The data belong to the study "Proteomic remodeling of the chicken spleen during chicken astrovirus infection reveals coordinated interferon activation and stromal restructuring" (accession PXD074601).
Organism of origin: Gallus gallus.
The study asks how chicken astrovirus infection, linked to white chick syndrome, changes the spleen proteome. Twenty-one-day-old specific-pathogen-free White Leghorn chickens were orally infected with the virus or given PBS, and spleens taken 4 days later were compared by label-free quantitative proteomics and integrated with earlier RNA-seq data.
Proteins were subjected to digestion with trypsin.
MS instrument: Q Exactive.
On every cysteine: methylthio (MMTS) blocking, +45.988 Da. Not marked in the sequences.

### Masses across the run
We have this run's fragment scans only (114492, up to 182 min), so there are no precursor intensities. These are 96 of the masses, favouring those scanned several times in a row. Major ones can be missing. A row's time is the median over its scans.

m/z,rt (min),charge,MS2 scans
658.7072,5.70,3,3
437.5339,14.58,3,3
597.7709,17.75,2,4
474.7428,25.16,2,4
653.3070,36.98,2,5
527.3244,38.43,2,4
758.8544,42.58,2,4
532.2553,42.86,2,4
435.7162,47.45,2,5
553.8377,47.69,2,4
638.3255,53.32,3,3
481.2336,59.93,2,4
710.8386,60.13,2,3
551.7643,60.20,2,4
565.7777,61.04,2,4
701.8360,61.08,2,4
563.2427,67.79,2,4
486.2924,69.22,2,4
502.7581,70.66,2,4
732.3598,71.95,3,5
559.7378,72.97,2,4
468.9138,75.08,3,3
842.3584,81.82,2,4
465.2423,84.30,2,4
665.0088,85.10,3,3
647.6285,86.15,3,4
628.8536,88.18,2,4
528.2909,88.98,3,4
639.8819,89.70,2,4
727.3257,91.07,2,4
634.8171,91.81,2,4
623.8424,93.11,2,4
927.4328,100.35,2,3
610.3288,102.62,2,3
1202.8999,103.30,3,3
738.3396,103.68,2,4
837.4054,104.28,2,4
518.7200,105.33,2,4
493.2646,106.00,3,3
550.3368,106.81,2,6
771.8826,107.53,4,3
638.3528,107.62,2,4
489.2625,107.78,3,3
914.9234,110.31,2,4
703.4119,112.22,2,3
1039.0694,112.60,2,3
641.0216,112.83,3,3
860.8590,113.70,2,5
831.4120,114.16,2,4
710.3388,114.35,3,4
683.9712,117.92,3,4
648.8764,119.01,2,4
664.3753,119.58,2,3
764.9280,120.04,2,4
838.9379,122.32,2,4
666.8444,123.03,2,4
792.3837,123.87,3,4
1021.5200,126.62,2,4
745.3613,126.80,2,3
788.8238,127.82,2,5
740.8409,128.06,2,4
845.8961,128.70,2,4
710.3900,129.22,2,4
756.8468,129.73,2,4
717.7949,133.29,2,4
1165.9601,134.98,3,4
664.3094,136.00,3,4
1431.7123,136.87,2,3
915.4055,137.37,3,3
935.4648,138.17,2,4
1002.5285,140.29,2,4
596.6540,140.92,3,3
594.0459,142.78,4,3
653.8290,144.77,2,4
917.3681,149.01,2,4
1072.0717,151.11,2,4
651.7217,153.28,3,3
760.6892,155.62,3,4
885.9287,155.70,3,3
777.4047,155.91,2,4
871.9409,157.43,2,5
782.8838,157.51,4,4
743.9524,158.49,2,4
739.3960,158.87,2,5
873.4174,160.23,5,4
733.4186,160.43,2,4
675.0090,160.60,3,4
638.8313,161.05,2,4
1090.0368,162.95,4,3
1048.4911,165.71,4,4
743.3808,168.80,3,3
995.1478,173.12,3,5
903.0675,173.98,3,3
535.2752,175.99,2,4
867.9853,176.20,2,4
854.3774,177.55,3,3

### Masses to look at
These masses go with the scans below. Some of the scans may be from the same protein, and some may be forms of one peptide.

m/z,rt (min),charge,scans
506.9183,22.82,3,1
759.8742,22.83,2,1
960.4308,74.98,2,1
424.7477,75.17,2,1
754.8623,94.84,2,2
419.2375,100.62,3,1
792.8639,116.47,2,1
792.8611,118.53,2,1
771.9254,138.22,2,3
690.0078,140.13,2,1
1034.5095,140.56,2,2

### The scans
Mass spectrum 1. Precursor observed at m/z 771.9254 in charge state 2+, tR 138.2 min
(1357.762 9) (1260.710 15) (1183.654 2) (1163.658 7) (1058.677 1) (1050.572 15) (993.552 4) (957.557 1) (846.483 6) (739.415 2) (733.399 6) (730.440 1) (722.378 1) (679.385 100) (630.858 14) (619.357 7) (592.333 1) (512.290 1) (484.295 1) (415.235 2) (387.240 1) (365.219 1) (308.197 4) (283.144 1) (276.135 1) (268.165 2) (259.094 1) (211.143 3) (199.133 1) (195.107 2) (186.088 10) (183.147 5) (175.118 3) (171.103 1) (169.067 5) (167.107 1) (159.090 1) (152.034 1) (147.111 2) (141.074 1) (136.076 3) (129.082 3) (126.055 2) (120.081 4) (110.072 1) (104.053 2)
Ion assignments: 175.12 (y1 +R); 619.36 (y5); 733.40 (y6 +N); 846.48 (y7 +L); 993.55 (y8 +F); 1050.57 (y9 +G); 1163.66 (y10 +L); 1260.71 (y11 +P); 630.86 (y11++); 1357.76 (y12 +P); 679.39 (y12++); 186.09 (b2 +GQ); 415.24 (y7-NH3++); 211.14 (int. PL); 268.17 (int. PLG); 308.20 (int. PPL); 365.22 (int. PPLG); 512.29 (int. PPLGF); 120.08 (immonium F); 136.08 (immonium Y)
Sequence: GQPPLGFLNPALYR [near certain]

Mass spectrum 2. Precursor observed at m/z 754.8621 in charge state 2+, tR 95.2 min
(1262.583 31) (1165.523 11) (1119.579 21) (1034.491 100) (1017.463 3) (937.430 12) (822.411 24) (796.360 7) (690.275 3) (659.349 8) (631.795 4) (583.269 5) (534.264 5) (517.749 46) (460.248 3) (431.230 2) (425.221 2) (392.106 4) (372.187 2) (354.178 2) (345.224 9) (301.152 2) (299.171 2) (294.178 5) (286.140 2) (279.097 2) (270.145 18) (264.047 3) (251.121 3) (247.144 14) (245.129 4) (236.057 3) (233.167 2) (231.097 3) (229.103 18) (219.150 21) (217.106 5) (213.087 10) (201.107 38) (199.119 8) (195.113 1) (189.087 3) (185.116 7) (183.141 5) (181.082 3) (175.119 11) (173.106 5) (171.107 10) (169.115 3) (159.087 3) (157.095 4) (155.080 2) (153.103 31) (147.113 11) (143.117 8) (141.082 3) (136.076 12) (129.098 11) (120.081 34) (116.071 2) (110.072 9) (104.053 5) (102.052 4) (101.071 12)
Ion assignments: 175.12 (y1 +R); 345.22 (y3 +AV); 460.25 (y4 +D); 659.35 (y6 +QA); 822.41 (y7 +Y); 937.43 (y8 +D); 1034.49 (y9 +P); 517.75 (y9++); 1165.52 (y10 +M); 583.27 (y10++); 1262.58 (y11 +P); 631.80 (y11++); 247.14 (b2 +VF); 1017.46 (y9-NH3); 219.15 (a2); 201.11 (int. PM-CO); 213.09 (int. PD); 229.10 (int. PM); 245.13 (int. FP); 279.10 (int. DY); 286.14 (int. DAV); 690.28 (int. PDYQAD); 101.07 (immonium Q); 104.05 (immonium M); 120.08 (immonium F); 136.08 (immonium Y)
Sequence: VFPMPDYQADAVR [near certain]

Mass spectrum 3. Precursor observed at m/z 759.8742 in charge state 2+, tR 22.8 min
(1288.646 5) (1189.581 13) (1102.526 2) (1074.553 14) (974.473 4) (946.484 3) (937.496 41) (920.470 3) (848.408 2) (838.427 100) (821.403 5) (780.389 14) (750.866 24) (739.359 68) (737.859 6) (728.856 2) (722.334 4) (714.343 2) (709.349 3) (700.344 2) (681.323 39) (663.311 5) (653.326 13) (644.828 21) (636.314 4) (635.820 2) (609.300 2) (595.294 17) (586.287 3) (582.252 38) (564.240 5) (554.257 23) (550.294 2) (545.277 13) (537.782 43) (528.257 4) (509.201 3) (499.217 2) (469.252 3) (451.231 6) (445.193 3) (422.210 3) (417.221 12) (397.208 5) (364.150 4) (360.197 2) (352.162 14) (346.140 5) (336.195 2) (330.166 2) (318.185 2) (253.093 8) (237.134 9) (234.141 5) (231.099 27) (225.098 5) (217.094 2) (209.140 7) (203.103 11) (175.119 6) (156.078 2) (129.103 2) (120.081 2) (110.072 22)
Ion assignments: 175.12 (y1 +R); 360.20 (y3 +QG); 417.22 (y4 +G); 545.28 (y5 +Q); 739.36 (y7 +GH); 838.43 (y8 +V); 937.50 (y9 +V); 469.25 (y9++); 1074.55 (y10 +H); 537.78 (y10++); 1189.58 (y11 +D); 595.29 (y11++); 1288.65 (y12 +V); 644.83 (y12++); 709.35 (y13++ +E); 231.10 (b2 +TE); 330.17 (b3 +V); 445.19 (b4 +D); 582.25 (b5 +H); 681.32 (b6 +V); 780.39 (b7 +V); 974.47 (b9 +GH); 1102.53 (b10 +Q); 528.26 (y5-NH3); 722.33 (y7-NH3); 821.40 (y8-NH3); 920.47 (y9-NH3); 586.29 (y11-H2O++); 635.82 (y12-H2O++); 636.31 (y12-NH3++); 700.34 (y13-H2O++); 564.24 (b5-H2O); 663.31 (b6-H2O); 203.10 (a2); 554.26 (a5); 653.33 (a6); 750.87 (parent-H2O++); 209.14 (int. HV-CO); 225.10 (int. DH-CO); 237.13 (int. HV); 253.09 (int. DH); 352.16 (int. VDH); 451.23 (int. VDHV); 110.07 (immonium H)
Sequence: TEVDHVVGHQGQGR [near certain]

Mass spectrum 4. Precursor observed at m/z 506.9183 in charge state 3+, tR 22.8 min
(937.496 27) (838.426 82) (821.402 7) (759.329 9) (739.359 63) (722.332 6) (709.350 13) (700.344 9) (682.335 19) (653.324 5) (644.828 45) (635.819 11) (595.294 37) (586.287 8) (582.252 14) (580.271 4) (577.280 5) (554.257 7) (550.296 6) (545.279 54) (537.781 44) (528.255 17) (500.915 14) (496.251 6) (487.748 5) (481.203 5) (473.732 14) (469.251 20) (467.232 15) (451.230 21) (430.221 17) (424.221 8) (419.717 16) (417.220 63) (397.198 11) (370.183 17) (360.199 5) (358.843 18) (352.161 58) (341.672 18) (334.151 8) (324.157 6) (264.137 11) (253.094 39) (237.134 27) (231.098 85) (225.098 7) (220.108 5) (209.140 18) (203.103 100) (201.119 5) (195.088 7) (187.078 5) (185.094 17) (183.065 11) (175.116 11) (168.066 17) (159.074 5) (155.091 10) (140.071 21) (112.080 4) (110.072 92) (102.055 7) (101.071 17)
The same neutral mass as scan 3, in a different charge state and at about the same time. Shared peaks include scan 3's y7, y8, y9, y9++, y10++, y11++, y12++ and y13++.
Ion assignments: 360.20 (y3 +QGR); 417.22 (y4 +G); 545.28 (y5 +Q); 682.34 (y6 +H); 341.67 (y6++); 739.36 (y7 +G); 370.18 (y7++); 838.43 (y8 +V); 419.72 (y8++); 937.50 (y9 +V); 469.25 (y9++); 537.78 (y10++ +H); 595.29 (y11++ +D); 397.20 (y11+++); 644.83 (y12++ +V); 430.22 (y12+++); 709.35 (y13++ +E); 231.10 (b2 +TE); 582.25 (b5 +VDH); 528.26 (y5-NH3); 722.33 (y7-NH3); 821.40 (y8-NH3); 586.29 (y11-H2O++); 635.82 (y12-H2O++); 700.34 (y13-H2O++); 203.10 (a2); 554.26 (a5); 500.92 (parent-H2O+++); 195.09 (int. GH); 209.14 (int. HV-CO); 225.10 (int. DH-CO); 237.13 (int. HV); 253.09 (int. DH); 352.16 (int. VDH); 451.23 (int. VDHV); 481.20 (int. EVDH); 101.07 (immonium Q); 102.06 (immonium E); 110.07 (immonium H)
Sequence: TEVDHVVGHQGQGR [near certain]

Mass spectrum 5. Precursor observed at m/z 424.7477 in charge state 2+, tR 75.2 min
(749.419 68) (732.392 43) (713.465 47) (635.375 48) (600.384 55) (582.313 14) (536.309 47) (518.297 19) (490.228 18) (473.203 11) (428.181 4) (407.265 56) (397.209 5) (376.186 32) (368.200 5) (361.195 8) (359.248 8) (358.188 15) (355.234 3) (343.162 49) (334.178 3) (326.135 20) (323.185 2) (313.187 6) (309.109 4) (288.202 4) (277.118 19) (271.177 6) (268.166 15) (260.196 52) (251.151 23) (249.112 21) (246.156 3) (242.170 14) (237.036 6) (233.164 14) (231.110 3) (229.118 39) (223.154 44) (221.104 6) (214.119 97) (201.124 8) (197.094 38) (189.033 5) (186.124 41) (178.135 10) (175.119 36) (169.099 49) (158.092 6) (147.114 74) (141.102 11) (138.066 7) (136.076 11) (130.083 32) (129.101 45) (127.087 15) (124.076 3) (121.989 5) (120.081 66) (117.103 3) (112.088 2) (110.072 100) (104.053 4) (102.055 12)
Ion assignments: 147.11 (y1 +K); 260.20 (y2 +L); 407.27 (y3 +F); 536.31 (y4 +E); 635.38 (y5 +V); 749.42 (y6 +N); 214.12 (b2 +VN); 313.19 (b3 +V); 129.10 (y1-H2O); 518.30 (y4-H2O); 732.39 (y6-NH3); 197.09 (b2-NH3); 186.12 (a2); 201.12 (int. VE-CO); 229.12 (int. VE); 277.12 (int. EF); 343.16 (int. NVE); 376.19 (int. VEF); 490.23 (int. NVEF); 102.06 (immonium E); 120.08 (immonium F)
Sequence: VNVEFLK [near certain]

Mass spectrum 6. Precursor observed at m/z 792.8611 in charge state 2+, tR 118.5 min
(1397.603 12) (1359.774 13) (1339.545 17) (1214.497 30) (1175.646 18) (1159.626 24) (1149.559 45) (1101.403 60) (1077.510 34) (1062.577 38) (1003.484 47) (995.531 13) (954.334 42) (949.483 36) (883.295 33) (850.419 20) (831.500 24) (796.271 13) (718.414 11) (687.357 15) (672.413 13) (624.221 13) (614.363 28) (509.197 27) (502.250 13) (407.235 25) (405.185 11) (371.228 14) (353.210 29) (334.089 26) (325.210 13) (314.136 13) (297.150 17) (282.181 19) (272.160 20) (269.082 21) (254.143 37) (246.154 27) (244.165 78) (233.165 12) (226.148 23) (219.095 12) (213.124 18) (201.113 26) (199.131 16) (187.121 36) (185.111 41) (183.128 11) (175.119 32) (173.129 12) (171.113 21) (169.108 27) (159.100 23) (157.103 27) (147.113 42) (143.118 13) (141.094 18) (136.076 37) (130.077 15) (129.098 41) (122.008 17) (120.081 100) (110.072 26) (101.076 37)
Ion assignments: 175.12 (y1 +R); 509.20 (y5); 624.22 (y6 +D); 796.27 (y8 +GD); 883.30 (y9 +S); 954.33 (y10 +A); 1101.40 (y11 +F); 1214.50 (y12 +L); 171.11 (b2 +GL); 272.16 (b3 +T); 371.23 (b4 +V); 1397.60 (y14-NH3); 143.12 (a2); 244.17 (a3); 120.08 (immonium F)
Sequence: GLTVLFASGDDGAGCR [near certain]

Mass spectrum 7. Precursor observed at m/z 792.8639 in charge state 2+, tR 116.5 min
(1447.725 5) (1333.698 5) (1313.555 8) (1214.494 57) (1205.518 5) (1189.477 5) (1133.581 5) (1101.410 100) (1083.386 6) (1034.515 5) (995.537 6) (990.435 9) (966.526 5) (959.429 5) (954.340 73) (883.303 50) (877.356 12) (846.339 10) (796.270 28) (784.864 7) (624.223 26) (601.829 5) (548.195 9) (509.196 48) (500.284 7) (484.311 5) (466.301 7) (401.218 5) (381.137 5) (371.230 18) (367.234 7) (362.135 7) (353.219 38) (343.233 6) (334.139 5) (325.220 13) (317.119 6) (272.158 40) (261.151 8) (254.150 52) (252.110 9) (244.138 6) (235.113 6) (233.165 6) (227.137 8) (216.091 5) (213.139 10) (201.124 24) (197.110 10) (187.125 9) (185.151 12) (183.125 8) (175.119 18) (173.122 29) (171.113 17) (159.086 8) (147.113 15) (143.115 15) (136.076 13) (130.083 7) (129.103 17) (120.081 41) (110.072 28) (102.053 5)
Same precursor as scan 6, but 2 min earlier. The peaks in common include scan 6's y1, y5, y6, y8, y9, y10, y11 and y12.
Ion assignments: 175.12 (y1 +R); 381.14 (y3 +GC); 509.20 (y5 +GA); 624.22 (y6 +D); 796.27 (y8 +GD); 883.30 (y9 +S); 954.34 (y10 +A); 1101.41 (y11 +F); 1214.49 (y12 +L); 1313.56 (y13 +V); 171.11 (b2 +GL); 272.16 (b3 +T); 371.23 (b4 +V); 484.31 (b5 +L); 254.15 (b3-H2O); 353.22 (b4-H2O); 466.30 (b5-H2O); 343.23 (a4); 201.12 (int. TV); 120.08 (immonium F)
Sequence: GLTVLFASGDDGAGCR [near certain]

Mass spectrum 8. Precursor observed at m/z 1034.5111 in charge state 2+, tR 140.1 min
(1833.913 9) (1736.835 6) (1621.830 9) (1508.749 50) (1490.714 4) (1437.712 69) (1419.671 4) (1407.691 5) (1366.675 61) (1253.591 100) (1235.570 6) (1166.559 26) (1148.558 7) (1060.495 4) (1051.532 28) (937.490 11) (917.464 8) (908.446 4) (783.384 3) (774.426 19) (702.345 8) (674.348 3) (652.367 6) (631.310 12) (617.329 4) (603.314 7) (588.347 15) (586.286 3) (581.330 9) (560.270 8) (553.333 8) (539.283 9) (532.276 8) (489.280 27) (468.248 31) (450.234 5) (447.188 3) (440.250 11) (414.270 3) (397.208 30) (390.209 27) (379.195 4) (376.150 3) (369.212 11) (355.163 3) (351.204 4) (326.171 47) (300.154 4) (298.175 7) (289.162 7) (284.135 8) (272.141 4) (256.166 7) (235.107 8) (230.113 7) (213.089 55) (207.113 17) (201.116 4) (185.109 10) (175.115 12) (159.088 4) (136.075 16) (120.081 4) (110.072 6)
Ion assignments: 289.16 (y2 +NR); 390.21 (y3 +T); 489.28 (y4 +V); 588.35 (y5 +V); 774.43 (y6 +W); 937.49 (y7 +Y); 1051.53 (y8 +N); 1166.56 (y9 +D); 1253.59 (y10 +S); 1366.68 (y11 +L); 1437.71 (y12 +A); 1508.75 (y13 +A); 1621.83 (y14 +L); 1833.91 (y16 +PD); 917.46 (y16++); 235.11 (b2 +AY); 447.19 (b4 +PD); 560.27 (b5 +L); 631.31 (b6 +A); 702.35 (b7 +A); 1148.56 (y9-H2O); 1235.57 (y10-H2O); 908.45 (y16-H2O++); 207.11 (a2); 532.28 (a5); 603.31 (a6); 674.35 (a7); 213.09 (int. PD); 256.17 (int. LAA); 300.15 (int. DLA); 326.17 (int. PDL); 376.15 (int. YPD); 397.21 (int. PDLA); 468.25 (int. PDLAA); 581.33 (int. PDLAAL); 136.08 (immonium Y)
Sequence: AYPDLAALSDNYWVVTNR [near certain]

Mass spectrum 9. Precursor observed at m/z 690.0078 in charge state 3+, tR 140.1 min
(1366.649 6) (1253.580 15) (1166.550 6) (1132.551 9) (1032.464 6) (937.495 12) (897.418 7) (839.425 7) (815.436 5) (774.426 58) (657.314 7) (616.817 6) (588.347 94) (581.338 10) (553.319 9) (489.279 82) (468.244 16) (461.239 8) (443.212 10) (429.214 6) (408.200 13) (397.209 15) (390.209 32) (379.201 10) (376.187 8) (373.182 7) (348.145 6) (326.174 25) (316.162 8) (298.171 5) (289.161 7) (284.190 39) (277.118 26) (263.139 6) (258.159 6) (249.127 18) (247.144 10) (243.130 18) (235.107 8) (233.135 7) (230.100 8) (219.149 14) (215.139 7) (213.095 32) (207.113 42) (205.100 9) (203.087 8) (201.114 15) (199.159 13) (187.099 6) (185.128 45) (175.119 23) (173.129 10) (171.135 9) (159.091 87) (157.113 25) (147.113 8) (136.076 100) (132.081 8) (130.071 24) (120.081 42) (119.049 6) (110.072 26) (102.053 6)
The same neutral mass as scan 8, at another charge and at about the same time. Shared peaks include that scan's y2, y3, y4, y5, y6, y7, y9 and y10.
Ion assignments: 175.12 (y1 +R); 289.16 (y2 +N); 390.21 (y3 +T); 489.28 (y4 +V); 588.35 (y5 +V); 774.43 (y6 +W); 937.50 (y7 +Y); 1166.55 (y9 +DN); 1253.58 (y10 +S); 235.11 (b2 +AY); 815.44 (b8); 373.18 (y3-NH3); 187.10 (y3-NH3++); 379.20 (y6-NH3++); 207.11 (a2); 185.13 (int. LA); 326.17 (int. PDL); 397.21 (int. PDLA); 468.24 (int. PDLAA); 136.08 (immonium Y); 159.09 (immonium W)
Sequence: AYPDLAALSDNYWVVTNR [near certain]

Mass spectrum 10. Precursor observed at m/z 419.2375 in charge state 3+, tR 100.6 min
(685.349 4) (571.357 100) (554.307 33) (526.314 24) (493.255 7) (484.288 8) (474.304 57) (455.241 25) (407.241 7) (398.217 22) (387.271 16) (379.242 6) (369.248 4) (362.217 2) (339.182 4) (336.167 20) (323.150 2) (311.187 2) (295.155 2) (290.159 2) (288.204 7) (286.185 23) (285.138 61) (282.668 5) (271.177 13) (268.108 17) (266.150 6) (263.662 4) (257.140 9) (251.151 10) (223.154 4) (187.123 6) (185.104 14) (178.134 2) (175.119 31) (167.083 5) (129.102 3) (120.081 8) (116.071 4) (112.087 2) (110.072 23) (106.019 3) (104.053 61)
Ion assignments: 175.12 (y1 +R); 288.20 (y2 +I); 387.27 (y3 +V); 474.30 (y4 +S); 571.36 (y5 +P); 286.19 (y5++); 285.14 (b2 +FH); 398.22 (b3 +L); 455.24 (b4 +G); 554.31 (b5 +V); 685.35 (b6 +M); 271.18 (y2-NH3); 257.14 (a2); 526.31 (a5); 223.15 (int. HL-CO); 251.15 (int. HL); 407.24 (int. HLGV); 104.05 (immonium M); 110.07 (immonium H); 112.09 (immonium R-NH3); 120.08 (immonium F)
Sequence: FHLGVMPSVIR [near certain]

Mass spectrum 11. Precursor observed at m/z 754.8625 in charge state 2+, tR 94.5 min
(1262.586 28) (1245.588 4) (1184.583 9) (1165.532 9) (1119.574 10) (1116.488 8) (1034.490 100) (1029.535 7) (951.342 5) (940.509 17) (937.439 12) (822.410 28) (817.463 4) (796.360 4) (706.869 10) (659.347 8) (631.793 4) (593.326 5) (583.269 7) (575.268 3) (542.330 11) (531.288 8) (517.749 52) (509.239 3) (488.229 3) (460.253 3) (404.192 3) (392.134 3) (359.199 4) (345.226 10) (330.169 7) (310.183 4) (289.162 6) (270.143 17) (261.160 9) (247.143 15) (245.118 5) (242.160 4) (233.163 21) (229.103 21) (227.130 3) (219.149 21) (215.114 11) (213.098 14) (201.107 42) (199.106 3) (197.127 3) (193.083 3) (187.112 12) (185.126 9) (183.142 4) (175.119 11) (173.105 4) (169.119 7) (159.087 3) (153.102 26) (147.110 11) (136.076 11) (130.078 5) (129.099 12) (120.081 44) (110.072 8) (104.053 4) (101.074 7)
The same precursor as scan 2. The peaks in common include that scan's y7, y8, y9, y9++, y10, y10++, y11 and y11++.
Ion assignments: 175.12 (y1 +R); 345.23 (y3 +AV); 460.25 (y4 +D); 531.29 (y5 +A); 659.35 (y6 +Q); 822.41 (y7 +Y); 937.44 (y8 +D); 1034.49 (y9 +P); 517.75 (y9++); 1165.53 (y10 +M); 583.27 (y10++); 1262.59 (y11 +P); 631.79 (y11++); 247.14 (b2 +VF); 509.24 (y9-NH3++); 219.15 (a2); 201.11 (int. PM-CO); 229.10 (int. PM); 104.05 (immonium M); 120.08 (immonium F); 136.08 (immonium Y)
Sequence: VFPMPDYQADAVR [near certain]

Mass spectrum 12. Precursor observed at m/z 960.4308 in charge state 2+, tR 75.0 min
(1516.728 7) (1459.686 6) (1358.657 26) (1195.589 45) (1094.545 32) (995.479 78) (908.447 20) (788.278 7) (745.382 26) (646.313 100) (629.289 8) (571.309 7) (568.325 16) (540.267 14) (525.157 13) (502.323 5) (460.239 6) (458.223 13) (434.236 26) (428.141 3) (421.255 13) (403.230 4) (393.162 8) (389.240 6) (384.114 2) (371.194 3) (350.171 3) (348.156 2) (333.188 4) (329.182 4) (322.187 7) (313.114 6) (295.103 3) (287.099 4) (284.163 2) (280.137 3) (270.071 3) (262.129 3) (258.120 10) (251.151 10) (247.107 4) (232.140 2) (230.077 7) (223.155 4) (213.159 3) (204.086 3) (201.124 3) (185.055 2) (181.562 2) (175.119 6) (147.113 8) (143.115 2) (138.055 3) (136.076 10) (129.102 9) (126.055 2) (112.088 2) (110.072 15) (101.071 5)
Ion assignments: no assignments
Sequence: unknown
Seems to contain ions of: DNGDGTYTVSYVPDTTGR [z=2] - 175.12 (y1); 230.08 (b2); 232.14 (y2); 287.10 (b3); 333.19 (y3); 434.24 (y4); 646.31 (y6); 745.38 (y7); 908.45 (y8); 995.48 (y9); 1094.55 (y10); 1195.59 (y11); 1358.66 (y12); 1516.73 (y14)

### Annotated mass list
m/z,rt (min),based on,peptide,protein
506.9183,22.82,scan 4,TEVDHVVGHQGQGR,TPP1
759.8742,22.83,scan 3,TEVDHVVGHQGQGR,TPP1
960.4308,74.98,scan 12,not assigned,-
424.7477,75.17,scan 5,VNVEFLK,TPP1
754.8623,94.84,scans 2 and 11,VFPMPDYQADAVR,TPP1
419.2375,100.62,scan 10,FHLGVMPSVIR,TPP1
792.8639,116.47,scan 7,GLTVLFASGDDGAGCR,TPP1
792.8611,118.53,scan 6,GLTVLFASGDDGAGCR,TPP1
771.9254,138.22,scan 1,GQPPLGFLNPALYR,TPP1
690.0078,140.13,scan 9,AYPDLAALSDNYWVVTNR,TPP1
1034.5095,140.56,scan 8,AYPDLAALSDNYWVVTNR,TPP1

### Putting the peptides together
- Scans 1, 2, 3, 4, 5, 6, 7, 8, 9, 10 and 11: 7 peptides of Tripeptidyl-peptidase 1 (TPP1, A0A8V0XEP8). These scans cover residues 204-214, 262-275, 347-353, 358-373, 423-435, 456-473 and 504-517 of its 575 residues.